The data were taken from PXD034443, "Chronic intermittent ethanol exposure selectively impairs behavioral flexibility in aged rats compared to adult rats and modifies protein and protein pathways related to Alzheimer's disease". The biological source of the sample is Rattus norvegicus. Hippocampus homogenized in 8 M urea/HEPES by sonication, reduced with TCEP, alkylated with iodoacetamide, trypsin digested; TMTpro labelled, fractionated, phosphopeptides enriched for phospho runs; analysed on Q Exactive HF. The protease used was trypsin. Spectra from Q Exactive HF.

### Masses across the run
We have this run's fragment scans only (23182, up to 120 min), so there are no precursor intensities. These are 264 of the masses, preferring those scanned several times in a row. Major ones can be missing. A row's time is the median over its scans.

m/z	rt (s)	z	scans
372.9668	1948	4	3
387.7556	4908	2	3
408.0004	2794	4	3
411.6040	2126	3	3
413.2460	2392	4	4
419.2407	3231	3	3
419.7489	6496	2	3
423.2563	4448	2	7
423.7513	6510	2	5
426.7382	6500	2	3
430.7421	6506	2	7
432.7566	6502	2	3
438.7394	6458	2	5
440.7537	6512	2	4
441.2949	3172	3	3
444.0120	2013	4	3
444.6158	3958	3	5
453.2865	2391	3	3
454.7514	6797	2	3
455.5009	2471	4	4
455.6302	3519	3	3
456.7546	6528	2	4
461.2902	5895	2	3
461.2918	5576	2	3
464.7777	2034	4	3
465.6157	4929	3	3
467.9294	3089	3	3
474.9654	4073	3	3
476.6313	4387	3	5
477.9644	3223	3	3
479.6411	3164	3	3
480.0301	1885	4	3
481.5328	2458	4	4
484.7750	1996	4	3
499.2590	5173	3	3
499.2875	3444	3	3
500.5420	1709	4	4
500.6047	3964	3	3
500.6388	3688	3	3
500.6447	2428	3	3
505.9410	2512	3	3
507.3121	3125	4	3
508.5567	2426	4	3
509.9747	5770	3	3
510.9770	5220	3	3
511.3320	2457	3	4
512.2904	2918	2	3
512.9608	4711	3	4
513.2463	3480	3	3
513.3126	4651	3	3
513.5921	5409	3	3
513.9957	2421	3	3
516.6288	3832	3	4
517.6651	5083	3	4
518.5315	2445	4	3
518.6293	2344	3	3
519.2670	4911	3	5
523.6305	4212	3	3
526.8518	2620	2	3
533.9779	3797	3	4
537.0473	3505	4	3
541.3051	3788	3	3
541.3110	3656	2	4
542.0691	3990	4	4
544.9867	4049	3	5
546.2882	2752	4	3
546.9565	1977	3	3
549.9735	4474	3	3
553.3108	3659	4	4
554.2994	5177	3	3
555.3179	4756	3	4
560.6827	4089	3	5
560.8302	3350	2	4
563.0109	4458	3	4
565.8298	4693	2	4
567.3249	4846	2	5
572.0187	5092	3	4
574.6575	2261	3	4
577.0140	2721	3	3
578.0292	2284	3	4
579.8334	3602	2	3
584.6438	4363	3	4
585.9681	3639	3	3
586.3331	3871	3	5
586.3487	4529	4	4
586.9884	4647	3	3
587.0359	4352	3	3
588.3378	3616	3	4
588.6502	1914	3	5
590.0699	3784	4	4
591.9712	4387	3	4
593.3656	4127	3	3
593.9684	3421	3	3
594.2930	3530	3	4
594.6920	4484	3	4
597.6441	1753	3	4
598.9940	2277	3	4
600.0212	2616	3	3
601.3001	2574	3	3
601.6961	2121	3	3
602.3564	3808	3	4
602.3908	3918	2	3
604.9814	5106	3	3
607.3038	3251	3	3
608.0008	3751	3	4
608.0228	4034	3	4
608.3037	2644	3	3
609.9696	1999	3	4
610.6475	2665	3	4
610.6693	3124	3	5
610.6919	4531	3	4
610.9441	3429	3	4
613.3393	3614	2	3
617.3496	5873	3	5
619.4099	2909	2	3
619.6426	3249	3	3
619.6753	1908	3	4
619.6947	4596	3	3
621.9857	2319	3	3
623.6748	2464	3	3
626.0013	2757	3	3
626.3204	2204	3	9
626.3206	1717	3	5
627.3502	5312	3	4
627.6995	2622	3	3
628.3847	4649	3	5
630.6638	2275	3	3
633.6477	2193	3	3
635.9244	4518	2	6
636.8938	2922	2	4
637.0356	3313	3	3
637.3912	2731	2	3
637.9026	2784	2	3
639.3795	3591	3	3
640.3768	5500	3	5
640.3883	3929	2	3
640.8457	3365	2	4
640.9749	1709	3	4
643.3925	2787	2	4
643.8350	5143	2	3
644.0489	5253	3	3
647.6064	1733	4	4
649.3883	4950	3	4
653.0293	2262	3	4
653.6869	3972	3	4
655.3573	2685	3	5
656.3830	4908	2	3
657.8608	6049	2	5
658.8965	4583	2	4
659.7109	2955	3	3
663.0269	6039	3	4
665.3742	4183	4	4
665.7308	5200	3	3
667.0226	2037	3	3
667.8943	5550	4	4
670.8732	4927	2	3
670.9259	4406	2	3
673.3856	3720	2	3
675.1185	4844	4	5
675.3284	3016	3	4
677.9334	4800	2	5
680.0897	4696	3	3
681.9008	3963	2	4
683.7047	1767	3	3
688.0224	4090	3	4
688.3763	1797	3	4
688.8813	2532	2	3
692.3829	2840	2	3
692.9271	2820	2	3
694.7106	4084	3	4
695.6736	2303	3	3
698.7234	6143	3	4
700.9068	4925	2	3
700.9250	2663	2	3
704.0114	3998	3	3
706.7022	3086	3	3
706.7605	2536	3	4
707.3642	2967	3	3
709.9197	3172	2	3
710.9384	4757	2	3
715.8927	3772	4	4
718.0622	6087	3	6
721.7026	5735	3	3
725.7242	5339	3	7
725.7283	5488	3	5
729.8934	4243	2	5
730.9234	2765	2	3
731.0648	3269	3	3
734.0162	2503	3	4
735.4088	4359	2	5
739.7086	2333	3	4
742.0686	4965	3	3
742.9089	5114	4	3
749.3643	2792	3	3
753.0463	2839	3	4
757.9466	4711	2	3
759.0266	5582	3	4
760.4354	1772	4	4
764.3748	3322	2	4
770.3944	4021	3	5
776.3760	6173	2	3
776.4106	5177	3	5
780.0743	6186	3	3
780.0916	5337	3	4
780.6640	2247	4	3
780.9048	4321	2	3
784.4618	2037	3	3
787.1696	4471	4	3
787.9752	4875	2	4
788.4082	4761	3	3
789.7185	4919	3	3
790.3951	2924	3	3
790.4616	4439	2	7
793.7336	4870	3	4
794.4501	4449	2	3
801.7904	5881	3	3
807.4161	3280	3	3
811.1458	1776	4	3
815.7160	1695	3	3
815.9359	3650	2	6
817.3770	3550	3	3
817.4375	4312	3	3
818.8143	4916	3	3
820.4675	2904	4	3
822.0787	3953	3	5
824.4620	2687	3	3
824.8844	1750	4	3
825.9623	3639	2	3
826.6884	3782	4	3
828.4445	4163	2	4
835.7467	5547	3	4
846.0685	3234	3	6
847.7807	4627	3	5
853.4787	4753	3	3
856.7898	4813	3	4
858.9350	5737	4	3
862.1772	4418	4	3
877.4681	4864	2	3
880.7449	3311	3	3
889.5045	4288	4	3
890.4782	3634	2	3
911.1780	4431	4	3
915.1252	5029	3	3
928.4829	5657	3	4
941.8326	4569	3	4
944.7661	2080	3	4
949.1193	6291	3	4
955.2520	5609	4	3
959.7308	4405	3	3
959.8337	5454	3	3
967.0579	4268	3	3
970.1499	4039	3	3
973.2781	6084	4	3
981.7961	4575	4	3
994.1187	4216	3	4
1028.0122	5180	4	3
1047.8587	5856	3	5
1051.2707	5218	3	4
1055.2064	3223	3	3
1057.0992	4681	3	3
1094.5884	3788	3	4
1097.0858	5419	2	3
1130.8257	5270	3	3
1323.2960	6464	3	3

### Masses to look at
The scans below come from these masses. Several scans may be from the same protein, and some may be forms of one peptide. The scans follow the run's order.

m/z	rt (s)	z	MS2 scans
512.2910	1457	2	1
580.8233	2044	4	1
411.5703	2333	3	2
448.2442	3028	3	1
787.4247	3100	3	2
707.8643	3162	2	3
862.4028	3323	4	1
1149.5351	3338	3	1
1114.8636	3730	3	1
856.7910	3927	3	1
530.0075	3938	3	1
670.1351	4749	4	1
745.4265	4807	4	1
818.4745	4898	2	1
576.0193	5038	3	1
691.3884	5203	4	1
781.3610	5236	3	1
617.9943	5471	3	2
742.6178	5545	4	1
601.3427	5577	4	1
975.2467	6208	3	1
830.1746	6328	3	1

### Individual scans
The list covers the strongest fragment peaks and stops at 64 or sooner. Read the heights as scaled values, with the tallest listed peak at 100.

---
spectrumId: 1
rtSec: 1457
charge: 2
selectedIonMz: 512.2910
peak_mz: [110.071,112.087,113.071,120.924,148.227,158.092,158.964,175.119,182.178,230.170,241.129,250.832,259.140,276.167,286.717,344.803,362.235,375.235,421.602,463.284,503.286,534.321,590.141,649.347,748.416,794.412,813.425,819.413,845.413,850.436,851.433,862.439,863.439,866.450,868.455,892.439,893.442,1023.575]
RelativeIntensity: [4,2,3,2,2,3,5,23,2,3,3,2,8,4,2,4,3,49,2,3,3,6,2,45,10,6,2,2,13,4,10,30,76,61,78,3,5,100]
Interpretation: (+304.21)-GTADVTR, 90%
Ion assignments: 112.087: imm R-NH3, 158.092: y1-NH3, 175.119: y1, 259.140: y2-NH3, 276.167: y2, 362.235: b1, 375.235: y3, 463.284: b2, 503.286: precursor-H2O++, 534.321: b3, 649.347: b4, 748.416: b5, 1023.575: precursor

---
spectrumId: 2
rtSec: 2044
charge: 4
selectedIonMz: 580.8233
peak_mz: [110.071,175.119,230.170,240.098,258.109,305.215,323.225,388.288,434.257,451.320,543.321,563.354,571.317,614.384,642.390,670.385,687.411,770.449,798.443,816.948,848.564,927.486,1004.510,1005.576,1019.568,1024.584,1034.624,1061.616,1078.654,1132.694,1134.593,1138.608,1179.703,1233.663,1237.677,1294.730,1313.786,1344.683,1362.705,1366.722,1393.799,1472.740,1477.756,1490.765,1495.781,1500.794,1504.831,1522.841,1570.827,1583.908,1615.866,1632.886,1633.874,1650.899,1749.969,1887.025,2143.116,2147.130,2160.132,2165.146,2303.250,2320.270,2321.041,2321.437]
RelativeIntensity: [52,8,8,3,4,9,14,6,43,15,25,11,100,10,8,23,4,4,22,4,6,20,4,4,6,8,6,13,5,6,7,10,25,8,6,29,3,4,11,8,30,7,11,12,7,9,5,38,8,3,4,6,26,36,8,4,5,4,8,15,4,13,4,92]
Interpretation: (+304.21)-EHVQEVDTTEQLK(+304.21)R, 99%
Ion assignments: 110.071: imm H, 175.119: y1, 240.098: int(QE-H2O), 258.109: int(QE), 305.215: cleaved tag, 434.257: b1, 543.321: a2, 571.317: b2, 642.390: a3, 670.385: b3, 770.449: a4, 798.443: b4, 816.948: y11-H2O++, 848.564: y4, 927.486: b5, 1078.654: y6, 1179.703: y7, 1294.730: y8, 1393.799: y9, 1504.831: y10-H2O, 1522.841: y10, 1632.886: y11-H2O, 1633.874: y11-NH3, 1650.899: y11, 1749.969: y12, 1887.025: y13, 2320.270: precursor

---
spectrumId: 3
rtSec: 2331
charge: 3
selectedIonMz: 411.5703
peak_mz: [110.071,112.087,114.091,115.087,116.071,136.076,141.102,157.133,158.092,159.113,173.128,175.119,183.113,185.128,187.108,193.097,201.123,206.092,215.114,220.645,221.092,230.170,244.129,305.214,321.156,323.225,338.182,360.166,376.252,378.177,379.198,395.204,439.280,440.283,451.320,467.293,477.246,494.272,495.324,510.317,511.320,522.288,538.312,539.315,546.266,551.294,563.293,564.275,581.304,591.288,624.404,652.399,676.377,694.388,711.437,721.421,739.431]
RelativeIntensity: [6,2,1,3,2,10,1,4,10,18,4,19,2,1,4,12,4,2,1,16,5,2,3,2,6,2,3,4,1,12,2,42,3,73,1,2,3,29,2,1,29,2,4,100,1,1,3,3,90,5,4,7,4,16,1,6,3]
Interpretation: (+304.21)-YALSVGYR, 99%
Ion assignments: 112.087: imm R-NH3, 136.076: imm Y, 157.133: int(AL-CO), 158.092: y1-NH3, 159.113: int(SV-CO), 173.128: int(LS-CO), 175.119: y1, 183.113: int(LS-H2O), 185.128: int(AL), 187.108: int(SV), 193.097: int(GY-CO), 201.123: int(LS), 221.092: int(GY), 244.129: int(SVG), 305.214: cleaved tag, 321.156: y2-NH3, 338.182: y2, 378.177: y3-NH3, 395.204: y3, 440.283: a1, 477.246: y4-NH3, 494.272: y4, 511.320: a2, 539.315: b2, 563.293: y5-H2O, 564.275: y5-NH3, 581.304: y5, 624.404: a3, 652.399: b3, 676.377: y6-H2O, 694.388: y6, 711.437: a4, 721.421: b4-H2O, 739.431: b4

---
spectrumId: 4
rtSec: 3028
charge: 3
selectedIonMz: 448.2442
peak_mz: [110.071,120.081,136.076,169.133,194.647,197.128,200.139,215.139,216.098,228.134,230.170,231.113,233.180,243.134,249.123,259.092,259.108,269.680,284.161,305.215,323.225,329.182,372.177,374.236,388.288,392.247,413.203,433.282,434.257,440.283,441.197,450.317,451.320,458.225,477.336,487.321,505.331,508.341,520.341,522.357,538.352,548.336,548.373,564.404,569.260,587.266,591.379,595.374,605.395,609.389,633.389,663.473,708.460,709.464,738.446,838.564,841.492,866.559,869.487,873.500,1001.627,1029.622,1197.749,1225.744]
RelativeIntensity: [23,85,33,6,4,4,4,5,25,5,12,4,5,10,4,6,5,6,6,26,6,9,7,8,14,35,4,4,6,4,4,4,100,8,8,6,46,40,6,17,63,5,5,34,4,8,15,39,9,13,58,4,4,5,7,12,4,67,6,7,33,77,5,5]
Interpretation: TNLEEFASK(+304.21), 99%
Ion assignments: 120.081: imm F, 216.098: b2, 269.680: y2++, 305.215: cleaved tag, 329.182: b3, 372.177: int(LEE), 441.197: b4-NH3, 451.320: y1, 458.225: b4, 520.341: y2-H2O, 538.352: y2, 569.260: b5-H2O, 587.266: b5, 591.379: y3-H2O, 609.389: y3, 738.446: y4-H2O

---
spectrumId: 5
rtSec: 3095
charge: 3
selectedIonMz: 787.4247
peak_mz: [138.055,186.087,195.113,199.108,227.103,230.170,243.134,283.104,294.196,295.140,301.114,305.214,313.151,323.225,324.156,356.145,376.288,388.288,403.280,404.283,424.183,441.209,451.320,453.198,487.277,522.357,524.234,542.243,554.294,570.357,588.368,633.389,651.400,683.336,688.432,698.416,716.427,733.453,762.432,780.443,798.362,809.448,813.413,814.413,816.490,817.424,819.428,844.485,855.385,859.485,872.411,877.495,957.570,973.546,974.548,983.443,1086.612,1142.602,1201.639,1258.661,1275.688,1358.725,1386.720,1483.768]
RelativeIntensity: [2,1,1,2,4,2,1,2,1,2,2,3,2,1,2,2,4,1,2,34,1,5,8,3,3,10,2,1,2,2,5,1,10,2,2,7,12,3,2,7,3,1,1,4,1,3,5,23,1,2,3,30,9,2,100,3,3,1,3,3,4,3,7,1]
Interpretation: (+304.21)-VPSQQIEDGQPPEEAK(+304.21), 99%
Ion assignments: 186.087: int(GQ), 195.113: int(PP), 199.108: int(PE-CO), 227.103: int(PE), 243.134: int(IE), 295.140: int(PSQ-H2O), 301.114: int(DGQ), 305.214: cleaved tag, 313.151: int(PSQ), 324.156: int(PPE), 356.145: int(PEE), 376.288: a1, 404.283: b1, 441.209: int(PSQQ), 451.320: y1, 453.198: int(PPEE), 522.357: y2, 524.234: int(PPEEA), 554.294: int(PSQQI), 570.357: b3-H2O, 588.368: b3, 633.389: y3-H2O, 651.400: y3, 683.336: int(PSQQIE), 688.432: a4, 698.416: b4-H2O, 716.427: b4, 762.432: y4-H2O, 780.443: y4, 814.413: y12-NH3++, 816.490: a5, 844.485: b5, 859.485: y5-H2O, 877.495: y5, 957.570: b6, 974.548: y6, 1086.612: b7, 1142.602: y8-NH3, 1201.639: b8, 1258.661: b9, 1358.725: a10, 1386.720: b10, 1483.768: b11

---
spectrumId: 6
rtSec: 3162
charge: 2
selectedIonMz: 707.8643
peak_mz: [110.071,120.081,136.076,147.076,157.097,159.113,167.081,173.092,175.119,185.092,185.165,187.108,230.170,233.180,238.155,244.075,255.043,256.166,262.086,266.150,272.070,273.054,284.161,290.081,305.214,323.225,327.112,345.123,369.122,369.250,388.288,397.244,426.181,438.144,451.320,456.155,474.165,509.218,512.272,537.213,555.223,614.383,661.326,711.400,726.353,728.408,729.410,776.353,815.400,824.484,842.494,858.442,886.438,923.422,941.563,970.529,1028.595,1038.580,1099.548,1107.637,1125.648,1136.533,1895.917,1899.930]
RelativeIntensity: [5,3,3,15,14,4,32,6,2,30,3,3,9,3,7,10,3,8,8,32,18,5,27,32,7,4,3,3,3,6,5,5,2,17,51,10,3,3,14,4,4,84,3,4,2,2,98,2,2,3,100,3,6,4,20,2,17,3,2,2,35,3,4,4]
Interpretation: EC(+57.02)PSVLDYK(+304.21), 99%
Ion assignments: 136.076: imm Y, 157.097: int(PS-CO), 159.113: int(SV-CO), 167.081: int(PS-H2O), 185.092: int(PS), 187.108: int(SV), 262.086: a2, 266.150: int(PSV-H2O), 272.070: b2-H2O, 284.161: int(PSV), 290.081: b2, 305.214: cleaved tag, 327.112: int(C(+57.02)PS-H2O), 345.123: int(C(+57.02)PS), 369.122: b3-H2O, 397.244: int(PSVL), 451.320: y1, 456.155: b4-H2O, 474.165: b4, 512.272: int(PSVLD), 555.223: b5-H2O, 614.383: y2, 711.400: y3-H2O, 729.410: y3, 824.484: y4-H2O, 842.494: y4, 941.563: y5, 1028.595: y6, 1107.637: y7-H2O, 1125.648: y7

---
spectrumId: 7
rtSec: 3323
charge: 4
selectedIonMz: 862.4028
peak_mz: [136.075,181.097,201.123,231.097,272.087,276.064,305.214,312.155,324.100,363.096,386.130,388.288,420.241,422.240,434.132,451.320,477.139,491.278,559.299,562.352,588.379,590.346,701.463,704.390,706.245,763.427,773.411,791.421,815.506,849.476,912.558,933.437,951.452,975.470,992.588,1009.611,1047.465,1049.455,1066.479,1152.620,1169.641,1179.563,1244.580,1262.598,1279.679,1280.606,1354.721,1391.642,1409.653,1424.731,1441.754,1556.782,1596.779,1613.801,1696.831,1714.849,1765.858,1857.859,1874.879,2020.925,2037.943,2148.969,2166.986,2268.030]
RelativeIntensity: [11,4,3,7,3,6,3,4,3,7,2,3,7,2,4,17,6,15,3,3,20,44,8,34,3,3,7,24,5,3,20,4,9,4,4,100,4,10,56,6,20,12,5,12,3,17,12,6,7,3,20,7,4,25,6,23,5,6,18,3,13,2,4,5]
Interpretation: (+304.21)-DAVNSC(+57.02)DITEYC(+57.02)TGDSGQC(+57.02)PPNLHK(+304.21), 99%
Ion assignments: 136.075: imm Y, 231.097: int(TE), 276.064: int(C(+57.02)D), 305.214: cleaved tag, 324.100: int(YC(+57.02)), 363.096: int(SC(+57.02)D), 420.241: b1, 422.240: int(PPNL), 434.132: int(C(+57.02)TGD), 451.320: y1, 477.139: int(NSC(+57.02)D), 491.278: b2, 559.299: int(PPNLH), 562.352: a3, 588.379: y2, 590.346: b3, 701.463: y3, 704.390: b4, 763.427: a5, 773.411: b5-H2O, 791.421: b5, 815.506: y4, 912.558: y5, 933.437: b6-H2O, 951.452: b6, 992.588: y6-NH3, 1009.611: y6, 1049.455: b7-NH3, 1066.479: b7, 1152.620: y7-NH3, 1169.641: y7, 1179.563: b8, 1262.598: b9-H2O, 1280.606: b9, 1354.721: y9, 1391.642: b10-H2O, 1409.653: b10, 1424.731: y10-NH3, 1441.754: y10, 1556.782: y11, 1596.779: y12-NH3, 1613.801: y12, 1696.831: y13-H2O, 1714.849: y13, 1857.859: y14-NH3, 1874.879: y14, 2020.925: y15-NH3, 2037.943: y15, 2148.969: y16-H2O, 2166.986: y16, 2268.030: y17

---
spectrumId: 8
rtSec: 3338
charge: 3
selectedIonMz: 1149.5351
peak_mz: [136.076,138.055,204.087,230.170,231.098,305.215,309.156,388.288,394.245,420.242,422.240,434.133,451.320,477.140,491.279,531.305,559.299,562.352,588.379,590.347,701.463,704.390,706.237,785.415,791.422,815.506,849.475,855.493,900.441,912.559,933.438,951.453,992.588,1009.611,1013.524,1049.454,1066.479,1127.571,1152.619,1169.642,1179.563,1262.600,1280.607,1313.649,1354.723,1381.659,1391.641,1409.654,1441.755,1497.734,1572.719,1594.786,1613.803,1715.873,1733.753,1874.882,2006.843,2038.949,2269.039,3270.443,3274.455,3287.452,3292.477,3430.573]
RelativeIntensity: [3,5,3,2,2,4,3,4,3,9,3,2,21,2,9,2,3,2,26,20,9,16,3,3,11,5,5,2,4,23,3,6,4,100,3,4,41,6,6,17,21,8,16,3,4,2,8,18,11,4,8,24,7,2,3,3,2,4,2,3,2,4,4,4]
The same neutral mass as scan 7, in a different charge state and at about the same time. Recurring here: scan 7's y4, y5, y6, y7, y9, y10, y12 and y14.
Interpretation: (+304.21)-DAVNSC(+57.02)DITEYC(+57.02)TGDSGQC(+57.02)PPNLHK(+304.21), 99%
Ion assignments: 136.076: imm Y, 231.098: int(TE), 305.215: cleaved tag, 309.156: int(PPN), 420.242: b1, 422.240: int(PPNL), 434.133: int(C(+57.02)TGD), 451.320: y1, 477.140: int(NSC(+57.02)D), 491.279: b2, 559.299: int(PPNLH), 562.352: a3, 588.379: y2, 590.347: b3, 701.463: y3, 704.390: b4, 791.422: b5, 815.506: y4, 912.559: y5, 933.438: b6-H2O, 951.453: b6, 992.588: y6-NH3, 1009.611: y6, 1049.454: b7-NH3, 1066.479: b7, 1152.619: y7-NH3, 1169.642: y7, 1179.563: b8, 1262.600: b9-H2O, 1280.607: b9, 1354.723: y9, 1381.659: a10, 1391.641: b10-H2O, 1409.654: b10, 1441.755: y10, 1572.719: b11, 1613.803: y12, 1874.882: y14

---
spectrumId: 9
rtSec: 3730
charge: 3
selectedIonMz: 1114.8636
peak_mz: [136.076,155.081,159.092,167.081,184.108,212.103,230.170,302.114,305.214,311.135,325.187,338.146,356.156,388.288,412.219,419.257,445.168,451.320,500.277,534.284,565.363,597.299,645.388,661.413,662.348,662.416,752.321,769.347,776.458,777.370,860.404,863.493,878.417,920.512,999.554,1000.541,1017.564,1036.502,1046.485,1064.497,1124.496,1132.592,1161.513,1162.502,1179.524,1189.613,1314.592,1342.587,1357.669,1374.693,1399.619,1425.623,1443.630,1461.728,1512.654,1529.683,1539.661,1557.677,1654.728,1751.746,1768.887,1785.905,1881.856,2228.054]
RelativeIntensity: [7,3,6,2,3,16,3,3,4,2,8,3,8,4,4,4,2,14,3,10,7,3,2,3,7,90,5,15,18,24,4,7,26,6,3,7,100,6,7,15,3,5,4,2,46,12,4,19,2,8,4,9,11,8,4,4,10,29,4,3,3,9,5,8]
Interpretation: (+304.21)-NDQDTWDYTNPNLSGQGDPGSNPNK(+304.21), 99%
Ion assignments: 136.076: imm Y, 155.081: int(PG), 159.092: imm W, 184.108: int(NP-CO), 212.103: int(NP), 302.114: int(WD), 305.214: cleaved tag, 325.187: int(PNL), 356.156: int(PGSN), 412.219: int(PNLS), 419.257: b1, 451.320: y1, 500.277: y7-H2O++, 534.284: b2, 565.363: y2, 597.299: int(PNLSGQ), 645.388: y3-NH3, 662.348: b3, 662.416: y3, 776.458: y4, 777.370: b4, 860.404: b5-H2O, 863.493: y5, 878.417: b5, 920.512: y6, 999.554: y7-H2O, 1000.541: y7-NH3, 1017.564: y7, 1036.502: a6, 1046.485: b6-H2O, 1064.497: b6, 1132.592: y8, 1161.513: b7-H2O, 1162.502: b7-NH3, 1179.524: b7, 1189.613: y9, 1314.592: a8, 1342.587: b8, 1357.669: y11-NH3, 1374.693: y11, 1425.623: b9-H2O, 1443.630: b9, 1461.728: y12, 1529.683: a10, 1539.661: b10-H2O, 1557.677: b10, 1654.728: b11, 1751.746: b12-NH3, 1768.887: y15-NH3, 1785.905: y15, 1881.856: b13

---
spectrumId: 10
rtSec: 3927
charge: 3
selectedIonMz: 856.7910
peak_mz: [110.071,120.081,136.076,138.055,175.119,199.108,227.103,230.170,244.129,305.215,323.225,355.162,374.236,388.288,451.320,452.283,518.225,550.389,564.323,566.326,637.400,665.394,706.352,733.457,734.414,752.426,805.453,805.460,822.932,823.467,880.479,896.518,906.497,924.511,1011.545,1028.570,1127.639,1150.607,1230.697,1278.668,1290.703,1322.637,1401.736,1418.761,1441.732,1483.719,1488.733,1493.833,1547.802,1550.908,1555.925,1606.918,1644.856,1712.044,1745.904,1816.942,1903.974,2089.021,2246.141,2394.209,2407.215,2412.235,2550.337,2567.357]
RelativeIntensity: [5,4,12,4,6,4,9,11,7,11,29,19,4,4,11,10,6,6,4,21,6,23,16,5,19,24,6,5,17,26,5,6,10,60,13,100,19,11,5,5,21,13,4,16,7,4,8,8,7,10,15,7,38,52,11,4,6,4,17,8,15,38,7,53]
Interpretation: no confident match

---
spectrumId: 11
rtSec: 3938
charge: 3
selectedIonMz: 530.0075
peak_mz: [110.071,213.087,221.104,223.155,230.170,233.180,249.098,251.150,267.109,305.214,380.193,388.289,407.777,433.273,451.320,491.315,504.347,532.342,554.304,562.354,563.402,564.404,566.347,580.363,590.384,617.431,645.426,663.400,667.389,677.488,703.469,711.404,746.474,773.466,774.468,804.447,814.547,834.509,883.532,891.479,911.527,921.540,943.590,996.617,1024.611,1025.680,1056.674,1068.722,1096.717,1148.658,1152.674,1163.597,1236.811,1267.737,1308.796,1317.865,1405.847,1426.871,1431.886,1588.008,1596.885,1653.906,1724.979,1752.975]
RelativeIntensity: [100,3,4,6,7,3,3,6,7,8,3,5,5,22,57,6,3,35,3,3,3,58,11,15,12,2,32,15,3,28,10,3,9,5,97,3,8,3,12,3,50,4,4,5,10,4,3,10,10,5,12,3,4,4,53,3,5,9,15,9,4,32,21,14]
Interpretation: (+304.21)-QVLEHLLK(+304.21), 99%
Ion assignments: 110.071: imm H, 223.155: int(HL-CO), 249.098: int(EH-H2O), 251.150: int(HL), 267.109: int(EH), 305.214: cleaved tag, 380.193: int(LEH), 407.777: y4++, 433.273: b1, 451.320: y1, 504.347: a2, 532.342: b2, 564.404: y2, 617.431: a3, 645.426: b3, 677.488: y3, 746.474: a4, 774.468: b4, 814.547: y4, 883.532: a5, 911.527: b5, 943.590: y5, 996.617: a6, 1024.611: b6, 1056.674: y6, 1588.008: precursor

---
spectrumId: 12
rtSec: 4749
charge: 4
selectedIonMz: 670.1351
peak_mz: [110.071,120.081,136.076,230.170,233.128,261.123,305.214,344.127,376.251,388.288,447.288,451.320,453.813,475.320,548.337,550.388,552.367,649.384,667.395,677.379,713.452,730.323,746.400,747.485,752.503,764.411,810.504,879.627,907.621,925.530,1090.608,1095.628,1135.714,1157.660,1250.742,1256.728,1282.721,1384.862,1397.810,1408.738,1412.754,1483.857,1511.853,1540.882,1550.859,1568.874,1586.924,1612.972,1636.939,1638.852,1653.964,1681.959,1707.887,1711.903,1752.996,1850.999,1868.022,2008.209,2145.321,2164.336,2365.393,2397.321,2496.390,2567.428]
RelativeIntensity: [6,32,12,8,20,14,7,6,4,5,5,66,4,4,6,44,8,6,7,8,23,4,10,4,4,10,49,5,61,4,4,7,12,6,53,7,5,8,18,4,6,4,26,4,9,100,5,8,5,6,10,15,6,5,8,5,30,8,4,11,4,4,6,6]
Interpretation: (+304.21)-GLK(+304.21)PMDFNGLADPYVK(+304.21), 99%
Ion assignments: 120.081: imm F, 136.076: imm Y, 233.128: int(PY-CO), 261.123: int(PY), 305.214: cleaved tag, 344.127: int(PMD), 451.320: y1, 475.320: b2, 550.388: y2, 713.452: y3, 810.504: y4, 879.627: a3, 907.621: b3, 925.530: y5, 1135.714: b5, 1250.742: b6, 1397.810: b7, 1483.857: a8, 1511.853: b8, 1540.882: a9, 1550.859: b9-H2O, 1568.874: b9, 1653.964: a10, 1681.959: b10, 1752.996: b11, 1850.999: b12-NH3, 1868.022: b12

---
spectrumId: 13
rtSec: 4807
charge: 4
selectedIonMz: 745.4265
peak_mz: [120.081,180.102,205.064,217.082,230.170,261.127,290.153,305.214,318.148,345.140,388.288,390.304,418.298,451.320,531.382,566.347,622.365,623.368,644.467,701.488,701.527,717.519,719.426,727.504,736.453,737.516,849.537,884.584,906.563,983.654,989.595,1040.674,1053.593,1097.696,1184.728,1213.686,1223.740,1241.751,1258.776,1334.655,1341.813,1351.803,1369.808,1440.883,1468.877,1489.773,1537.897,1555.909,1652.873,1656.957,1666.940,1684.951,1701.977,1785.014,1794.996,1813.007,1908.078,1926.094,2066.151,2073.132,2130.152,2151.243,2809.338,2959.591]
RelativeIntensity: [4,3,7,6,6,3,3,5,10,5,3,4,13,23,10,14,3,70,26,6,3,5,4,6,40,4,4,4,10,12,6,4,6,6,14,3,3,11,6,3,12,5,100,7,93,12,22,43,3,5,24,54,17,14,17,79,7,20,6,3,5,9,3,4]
Interpretation: (+304.21)-K(+304.21)FVGGSGQVSEQIM(+15.99)GLLGDK(+304.21), 99%
Ion assignments: 120.081: imm F, 205.064: int(M(+15.99)G), 217.082: int(SE), 261.127: int(IM(+15.99)), 305.214: cleaved tag, 318.148: int(IM(+15.99)G), 345.140: int(SEQ), 451.320: y1, 566.347: y2, 623.368: y3, 719.426: y4-NH3, 736.453: y4, 737.516: b1, 849.537: y5, 884.584: b2, 906.563: y6, 983.654: b3, 989.595: y7-CH4SO, 1040.674: b4, 1053.593: y7, 1097.696: b5, 1184.728: b6, 1223.740: b7-H2O, 1241.751: b7, 1341.813: a8, 1351.803: b8-H2O, 1369.808: b8, 1440.883: a9, 1468.877: b9, 1537.897: b10-H2O, 1555.909: b10, 1656.957: a11, 1666.940: b11-H2O, 1684.951: b11, 1785.014: a12, 1794.996: b12-H2O, 1813.007: b12, 1908.078: b13-H2O, 1926.094: b13, 2066.151: b15-CH4SO, 2073.132: b14, 2130.152: b15

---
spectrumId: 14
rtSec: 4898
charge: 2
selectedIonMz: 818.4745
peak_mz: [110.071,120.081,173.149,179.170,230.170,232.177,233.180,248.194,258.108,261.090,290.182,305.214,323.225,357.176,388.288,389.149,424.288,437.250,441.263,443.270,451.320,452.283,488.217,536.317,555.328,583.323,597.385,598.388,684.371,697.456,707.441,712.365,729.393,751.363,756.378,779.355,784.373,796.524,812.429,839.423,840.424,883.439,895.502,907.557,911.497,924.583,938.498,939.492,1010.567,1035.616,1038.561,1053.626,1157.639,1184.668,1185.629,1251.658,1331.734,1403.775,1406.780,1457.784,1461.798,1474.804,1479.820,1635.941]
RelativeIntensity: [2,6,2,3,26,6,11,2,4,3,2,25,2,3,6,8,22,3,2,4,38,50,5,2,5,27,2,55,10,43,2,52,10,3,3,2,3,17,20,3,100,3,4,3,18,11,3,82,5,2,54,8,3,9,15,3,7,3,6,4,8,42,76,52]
Interpretation: (+304.21)-FMEQVVFK(+304.21), 99%
Ion assignments: 120.081: imm F, 258.108: int(EQ), 261.090: int(ME), 305.214: cleaved tag, 357.176: int(EQV), 389.149: int(MEQ), 424.288: a1, 451.320: y1, 452.283: b1, 488.217: int(MEQV), 555.328: a2, 583.323: b2, 598.388: y2, 684.371: a3, 697.456: y3, 712.365: b3, 796.524: y4, 812.429: a4, 840.424: b4, 907.557: y5-NH3, 911.497: a5, 924.583: y5, 939.492: b5, 1010.567: a6, 1035.616: y6-H2O, 1038.561: b6, 1053.626: y6, 1157.639: a7, 1184.668: y7, 1185.629: b7, 1635.941: precursor

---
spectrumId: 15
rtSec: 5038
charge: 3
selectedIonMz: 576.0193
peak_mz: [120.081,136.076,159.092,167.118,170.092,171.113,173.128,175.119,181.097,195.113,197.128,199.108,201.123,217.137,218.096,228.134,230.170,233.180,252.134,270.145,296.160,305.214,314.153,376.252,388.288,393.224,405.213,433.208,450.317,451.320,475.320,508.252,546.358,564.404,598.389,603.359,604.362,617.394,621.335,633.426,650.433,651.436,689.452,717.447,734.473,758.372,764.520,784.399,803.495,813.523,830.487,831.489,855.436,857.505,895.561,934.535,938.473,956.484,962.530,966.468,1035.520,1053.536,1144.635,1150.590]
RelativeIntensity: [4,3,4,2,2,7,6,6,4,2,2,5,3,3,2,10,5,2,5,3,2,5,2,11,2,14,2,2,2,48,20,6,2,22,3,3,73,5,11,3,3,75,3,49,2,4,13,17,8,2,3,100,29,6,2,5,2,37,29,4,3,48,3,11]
Interpretation: (+304.21)-AVELNMISLK(+304.21), 99%
Ion assignments: 173.128: int(IS-CO), 201.123: int(IS), 228.134: int(LN), 305.214: cleaved tag, 376.252: b1, 451.320: y1, 475.320: b2, 564.404: y2, 604.362: b3, 633.426: y3-H2O, 651.436: y3, 689.452: a4, 717.447: b4, 764.520: y4, 803.495: a5, 831.489: b5, 895.561: y5, 934.535: a6, 962.530: b6, 1144.635: b8-H2O

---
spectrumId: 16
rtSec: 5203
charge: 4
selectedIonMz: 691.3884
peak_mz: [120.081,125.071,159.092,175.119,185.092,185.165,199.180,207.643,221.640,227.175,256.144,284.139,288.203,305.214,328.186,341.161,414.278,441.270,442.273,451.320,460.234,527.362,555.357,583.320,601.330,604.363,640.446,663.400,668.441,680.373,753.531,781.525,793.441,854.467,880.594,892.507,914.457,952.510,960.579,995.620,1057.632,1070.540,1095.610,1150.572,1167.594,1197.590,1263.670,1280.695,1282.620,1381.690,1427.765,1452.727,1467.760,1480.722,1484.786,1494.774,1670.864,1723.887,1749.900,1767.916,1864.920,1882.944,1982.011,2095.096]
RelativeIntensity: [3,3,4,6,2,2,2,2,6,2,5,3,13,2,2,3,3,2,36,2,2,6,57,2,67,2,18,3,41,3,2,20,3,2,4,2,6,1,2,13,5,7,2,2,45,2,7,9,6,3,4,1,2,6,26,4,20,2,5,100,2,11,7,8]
Interpretation: (+304.21)-HLILVDPWGFPLRPTDPSEIR, 99%
Ion assignments: 120.081: imm F, 159.092: imm W, 175.119: y1, 185.092: int(PS), 199.180: int(LI-CO), 221.640: b1++, 227.175: int(LI), 256.144: int(PW-CO), 284.139: int(PW), 288.203: y2, 305.214: cleaved tag, 328.186: int(LVD), 341.161: int(PWG), 414.278: a1, 441.270: int(ILVD), 442.273: b1, 527.362: a2, 555.357: b2, 583.320: y5-H2O, 601.330: y5, 640.446: a3, 668.441: b3, 680.373: int(PLRPTD), 753.531: a4, 781.525: b4, 880.594: b5, 914.457: y8, 995.620: b6, 1263.670: y11-NH3, 1280.695: y11, 1427.765: y12, 1467.760: y13-NH3, 1484.786: y13, 1670.864: y14, 1749.900: y15-H2O, 1767.916: y15, 1864.920: y16-H2O, 1882.944: y16, 1982.011: y17, 2095.096: y18

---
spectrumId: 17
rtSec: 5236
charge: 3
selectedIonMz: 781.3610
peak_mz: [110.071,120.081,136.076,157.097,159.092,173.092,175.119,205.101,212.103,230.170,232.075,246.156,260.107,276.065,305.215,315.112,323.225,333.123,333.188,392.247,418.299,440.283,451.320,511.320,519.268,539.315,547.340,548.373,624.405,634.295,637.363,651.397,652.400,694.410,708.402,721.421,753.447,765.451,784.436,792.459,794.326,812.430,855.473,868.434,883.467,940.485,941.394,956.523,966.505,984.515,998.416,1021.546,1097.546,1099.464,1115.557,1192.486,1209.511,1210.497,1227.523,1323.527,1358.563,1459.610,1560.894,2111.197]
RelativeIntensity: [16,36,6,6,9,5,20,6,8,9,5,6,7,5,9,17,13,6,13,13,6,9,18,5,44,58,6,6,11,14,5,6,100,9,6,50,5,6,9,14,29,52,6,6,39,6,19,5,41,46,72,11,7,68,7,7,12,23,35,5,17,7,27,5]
Interpretation: (+304.21)-SFIC(+57.02)ATMQTGFC(+57.02)DWSAR, 99%
Ion assignments: 120.081: imm F, 159.092: imm W, 173.092: int(AT), 175.119: y1, 232.075: int(C(+57.02)A), 246.156: y2, 260.107: int(MQ), 276.065: int(C(+57.02)D), 305.215: cleaved tag, 315.112: int(C(+57.02)AT-H2O), 333.123: int(C(+57.02)AT), 333.188: y3, 392.247: b1, 511.320: a2, 519.268: y4, 539.315: b2, 624.405: a3, 634.295: y5, 652.400: b3, 784.436: a4, 794.326: y6, 812.430: b4, 855.473: a5, 883.467: b5, 941.394: y7, 956.523: a6, 966.505: b6-H2O, 984.515: b6, 998.416: y8, 1097.546: b7-H2O, 1099.464: y9, 1115.557: b7, 1209.511: y10-H2O, 1210.497: y10-NH3, 1227.523: y10, 1358.563: y11, 1459.610: y12

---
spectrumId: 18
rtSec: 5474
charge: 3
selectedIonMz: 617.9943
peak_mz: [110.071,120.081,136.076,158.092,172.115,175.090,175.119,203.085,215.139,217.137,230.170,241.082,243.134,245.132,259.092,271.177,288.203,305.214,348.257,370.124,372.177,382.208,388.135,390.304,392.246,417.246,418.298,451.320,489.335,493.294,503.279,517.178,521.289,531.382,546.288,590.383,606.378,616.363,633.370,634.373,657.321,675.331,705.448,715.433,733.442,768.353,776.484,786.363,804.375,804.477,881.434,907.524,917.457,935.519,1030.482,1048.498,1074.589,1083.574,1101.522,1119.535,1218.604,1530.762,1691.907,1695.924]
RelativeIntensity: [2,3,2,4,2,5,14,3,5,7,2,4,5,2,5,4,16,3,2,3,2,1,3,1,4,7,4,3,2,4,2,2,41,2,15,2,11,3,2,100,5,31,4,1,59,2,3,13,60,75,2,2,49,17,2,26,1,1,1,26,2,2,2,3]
Interpretation: (+304.21)-SELVAMLEEEELR, 99%
Ion assignments: 158.092: y1-NH3, 175.090: int(AM-CO), 175.119: y1, 203.085: int(AM), 215.139: int(EL-CO), 217.137: int(ML-CO), 241.082: int(EE-H2O), 243.134: int(EL), 245.132: int(ML), 259.092: int(EE), 271.177: y2-NH3, 288.203: y2, 305.214: cleaved tag, 370.124: int(EEE-H2O), 372.177: int(LEE), 388.135: int(EEE), 392.246: b1, 417.246: y3, 493.294: a2, 503.279: b2-H2O, 517.178: int(EEEE), 521.289: b2, 546.288: y4, 606.378: a3, 616.363: b3-H2O, 634.373: b3, 657.321: y5-H2O, 675.331: y5, 705.448: a4, 715.433: b4-H2O, 733.442: b4, 776.484: a5, 786.363: y6-H2O, 804.375: y6, 804.477: b5, 907.524: a6, 917.457: y7, 935.519: b6, 1030.482: y8-H2O, 1048.498: y8, 1101.522: y9-H2O, 1119.535: y9, 1218.604: y10

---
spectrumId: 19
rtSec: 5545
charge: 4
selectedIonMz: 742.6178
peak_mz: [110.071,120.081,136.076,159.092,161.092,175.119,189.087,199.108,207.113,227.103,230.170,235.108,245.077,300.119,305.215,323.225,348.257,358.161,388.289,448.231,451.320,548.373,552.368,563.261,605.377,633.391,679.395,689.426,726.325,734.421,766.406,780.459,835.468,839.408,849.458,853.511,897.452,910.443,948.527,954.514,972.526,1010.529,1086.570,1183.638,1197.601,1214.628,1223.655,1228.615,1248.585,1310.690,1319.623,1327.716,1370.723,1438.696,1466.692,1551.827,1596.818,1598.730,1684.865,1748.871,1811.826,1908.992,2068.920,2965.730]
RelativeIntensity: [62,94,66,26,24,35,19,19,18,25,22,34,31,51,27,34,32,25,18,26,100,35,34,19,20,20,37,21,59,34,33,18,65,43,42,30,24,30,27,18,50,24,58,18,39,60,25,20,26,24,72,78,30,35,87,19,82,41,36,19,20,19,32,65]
Interpretation: YAVWFGGSMLASTPEFFQVC(+57.02)HTK(+304.21), 90%
Ion assignments: 110.071: imm H, 120.081: imm F, 136.076: imm Y, 159.092: imm W, 207.113: a2, 235.108: b2, 305.215: cleaved tag, 451.320: y1, 552.368: y2, 689.426: y3, 849.458: y4, 948.527: y5, 1223.655: y7, 1370.723: y8, 1596.818: y10

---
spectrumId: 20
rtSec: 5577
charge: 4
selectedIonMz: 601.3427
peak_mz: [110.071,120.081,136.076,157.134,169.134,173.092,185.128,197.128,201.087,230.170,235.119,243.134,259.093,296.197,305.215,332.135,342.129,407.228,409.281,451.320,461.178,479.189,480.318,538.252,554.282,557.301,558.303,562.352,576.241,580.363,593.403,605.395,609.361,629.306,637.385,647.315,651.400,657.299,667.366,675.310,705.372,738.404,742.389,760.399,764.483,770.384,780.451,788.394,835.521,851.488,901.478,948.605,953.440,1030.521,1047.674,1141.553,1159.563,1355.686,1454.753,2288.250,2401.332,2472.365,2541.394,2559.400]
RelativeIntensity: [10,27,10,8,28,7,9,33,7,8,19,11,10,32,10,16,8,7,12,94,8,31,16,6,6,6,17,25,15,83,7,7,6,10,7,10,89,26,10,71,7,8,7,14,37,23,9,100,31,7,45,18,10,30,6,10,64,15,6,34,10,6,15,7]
Interpretation: HPDEPVLLEEPVVLALAEK(+304.21), 99%
Ion assignments: 110.071: imm H, 157.134: int(LA-CO), 169.134: int(PV-CO), 173.092: int(AE-CO), 185.128: int(LA), 197.128: int(PV), 201.087: int(AE), 235.119: b2, 243.134: int(LE), 259.093: int(EE), 296.197: int(PVV), 305.215: cleaved tag, 332.135: b3-H2O, 342.129: int(PDE), 409.281: int(PVVL), 451.320: y1, 461.178: b4-H2O, 479.189: b4, 480.318: int(PVVLA), 538.252: int(PDEPV), 562.352: y2-H2O, 576.241: b5, 580.363: y2, 593.403: int(PVVLAL), 647.315: a6, 651.400: y3, 657.299: b6-H2O, 675.310: b6, 760.399: a7, 764.483: y4, 770.384: b7-H2O, 788.394: b7, 835.521: y5, 901.478: b8, 948.605: y6, 1030.521: b9, 1047.674: y7, 1141.553: b10-H2O, 1159.563: b10, 1355.686: b12, 1454.753: b13

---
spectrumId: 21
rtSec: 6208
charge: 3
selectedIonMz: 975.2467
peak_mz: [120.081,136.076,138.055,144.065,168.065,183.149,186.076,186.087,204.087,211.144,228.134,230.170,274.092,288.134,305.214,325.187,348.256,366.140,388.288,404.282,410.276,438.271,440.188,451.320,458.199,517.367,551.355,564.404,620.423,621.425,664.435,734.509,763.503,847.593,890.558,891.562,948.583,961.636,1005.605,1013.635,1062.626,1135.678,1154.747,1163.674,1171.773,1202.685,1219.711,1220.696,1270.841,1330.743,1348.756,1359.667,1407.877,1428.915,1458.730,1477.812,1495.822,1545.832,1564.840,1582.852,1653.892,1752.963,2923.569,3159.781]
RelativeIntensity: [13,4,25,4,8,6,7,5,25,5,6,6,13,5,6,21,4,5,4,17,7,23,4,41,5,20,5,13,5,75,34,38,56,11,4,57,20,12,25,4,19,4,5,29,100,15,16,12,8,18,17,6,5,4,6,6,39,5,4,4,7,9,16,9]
Interpretation: (+304.21)-VIFVQGGGTGQFSAVPLNLIGLK(+304.21), 99%
Ion assignments: 120.081: imm F, 183.149: int(PL-CO), 186.087: int(QG), 211.144: int(PL), 228.134: int(VQ), 305.214: cleaved tag, 325.187: int(PLN), 404.282: b1, 438.271: int(PLNL), 451.320: y1, 517.367: b2, 551.355: int(PLNLI), 564.404: y2, 621.425: y3, 664.435: b3, 734.509: y4, 763.503: b4, 847.593: y5, 891.562: b5, 948.583: b6, 961.636: y6, 1005.605: b7, 1062.626: b8, 1135.678: a9, 1154.747: y8-NH3, 1163.674: b9, 1171.773: y8, 1202.685: b10-H2O, 1220.696: b10, 1270.841: y9, 1330.743: b11-H2O, 1348.756: b11, 1428.915: y11, 1477.812: b12-H2O, 1495.822: b12, 1564.840: b13-H2O, 1582.852: b13, 1653.892: b14, 1752.963: b15

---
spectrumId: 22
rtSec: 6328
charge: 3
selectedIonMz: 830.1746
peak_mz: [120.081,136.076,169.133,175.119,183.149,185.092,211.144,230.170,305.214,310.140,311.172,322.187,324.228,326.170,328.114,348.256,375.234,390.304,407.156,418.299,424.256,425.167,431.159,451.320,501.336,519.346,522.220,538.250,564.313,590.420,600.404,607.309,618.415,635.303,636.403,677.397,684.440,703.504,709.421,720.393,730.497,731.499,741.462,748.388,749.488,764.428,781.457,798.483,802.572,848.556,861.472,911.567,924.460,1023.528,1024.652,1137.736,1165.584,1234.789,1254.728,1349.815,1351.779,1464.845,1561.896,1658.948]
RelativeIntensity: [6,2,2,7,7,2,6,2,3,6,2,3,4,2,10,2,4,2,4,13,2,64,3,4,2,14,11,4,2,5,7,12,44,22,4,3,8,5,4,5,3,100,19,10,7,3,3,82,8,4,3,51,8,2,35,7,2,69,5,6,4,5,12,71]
Interpretation: (+304.21)-LTVLVPPDDPIILGGPVISLR, 99%
Ion assignments: 175.119: y1, 183.149: int(PI-CO), 211.144: int(PI), 305.214: cleaved tag, 310.140: int(PPD), 311.172: int(GGPV), 324.228: int(PII), 326.170: int(DPI), 328.114: int(PDD), 375.234: y3, 390.304: a1, 418.299: b1, 425.167: int(PPDD), 501.336: b2-H2O, 519.346: b2, 522.220: int(PPDDP), 538.250: int(PDDPI), 590.420: a3, 600.404: b3-H2O, 618.415: b3, 635.303: int(PPDDPI), 684.440: y6, 703.504: a4, 731.499: b4, 741.462: y7, 781.457: y15++, 798.483: y8, 911.567: y9, 1024.652: y10, 1137.736: y11, 1234.789: y12, 1254.728: b9, 1349.815: y13, 1351.779: b10, 1561.896: y15, 1658.948: y16

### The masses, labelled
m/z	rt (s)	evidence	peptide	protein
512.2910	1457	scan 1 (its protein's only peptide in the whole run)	(+304.21)-GTADVTR	Slc2a1 (rests on one peptide)
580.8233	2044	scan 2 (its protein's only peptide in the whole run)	(+304.21)-EHVQEVDTTEQLK(+304.21)R	Myrf (rests on one peptide)
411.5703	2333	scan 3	(+304.21)-YALSVGYR	Akr1a1
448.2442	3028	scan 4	TNLEEFASK(+304.21)	Snf8
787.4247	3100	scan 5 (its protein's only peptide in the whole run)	(+304.21)-VPSQQIEDGQPPEEAK(+304.21)	Ank3 (rests on one peptide)
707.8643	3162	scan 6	EC(+57.02)PSVLDYK(+304.21)	Psat1
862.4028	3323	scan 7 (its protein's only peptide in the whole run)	(+304.21)-DAVNSC(+57.02)DITEYC(+57.02)TGDSGQC(+57.02)PPNLHK(+304.21)	Adam23 (rests on one peptide)
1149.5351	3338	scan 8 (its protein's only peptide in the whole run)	(+304.21)-DAVNSC(+57.02)DITEYC(+57.02)TGDSGQC(+57.02)PPNLHK(+304.21)	Adam23 (rests on one peptide)
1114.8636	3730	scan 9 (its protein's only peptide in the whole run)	(+304.21)-NDQDTWDYTNPNLSGQGDPGSNPNK(+304.21)	Hnrnpl (rests on one peptide)
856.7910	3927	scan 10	unassigned	-
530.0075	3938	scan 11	(+304.21)-QVLEHLLK(+304.21)	Snf8
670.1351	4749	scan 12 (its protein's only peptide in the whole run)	(+304.21)-GLK(+304.21)PMDFNGLADPYVK(+304.21)	Doc2a (rests on one peptide)
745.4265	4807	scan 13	(+304.21)-K(+304.21)FVGGSGQVSEQIM(+15.99)GLLGDK(+304.21)	Maoa
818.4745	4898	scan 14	(+304.21)-FMEQVVFK(+304.21)	Actr3b
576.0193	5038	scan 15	(+304.21)-AVELNMISLK(+304.21)	Psat1
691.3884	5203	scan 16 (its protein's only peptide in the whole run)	(+304.21)-HLILVDPWGFPLRPTDPSEIR	Abhd4 (rests on one peptide)
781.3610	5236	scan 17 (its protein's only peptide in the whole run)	(+304.21)-SFIC(+57.02)ATMQTGFC(+57.02)DWSAR	Rptor (rests on one peptide)
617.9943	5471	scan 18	(+304.21)-SELVAMLEEEELR	Arl1
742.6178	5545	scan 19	YAVWFGGSMLASTPEFFQVC(+57.02)HTK(+304.21)	Actr3b
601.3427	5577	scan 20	HPDEPVLLEEPVVLALAEK(+304.21)	Akr1a1
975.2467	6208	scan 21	(+304.21)-VIFVQGGGTGQFSAVPLNLIGLK(+304.21)	Psat1
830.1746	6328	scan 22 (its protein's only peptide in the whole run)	(+304.21)-LTVLVPPDDPIILGGPVISLR	Kirrel3 (rests on one peptide)

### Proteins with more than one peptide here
- Scans 3 and 20: 2 peptides of Aldo-keto reductase family 1 member A1 (Akr1a1, P51635). These scans cover residues 35-42 and 222-240 of its 325 residues.
- Scans 4 and 11: 2 peptides of Vacuolar-sorting protein SNF8 (Snf8, Q5RK19). These scans cover residues 45-53 and 211-218 of its 258 residues.
- Scans 6, 15 and 21: 3 peptides of Phosphoserine aminotransferase (Psat1, A0A0G2KAC0). These scans cover residues 72-94, 223-231 and 324-333 of its 370 residues.
- Scans 14 and 19: 2 peptides of Actin related protein 3B (Actr3b, A0ABK0M016). These scans cover residues 120-127 and 403-425 of its 446 residues.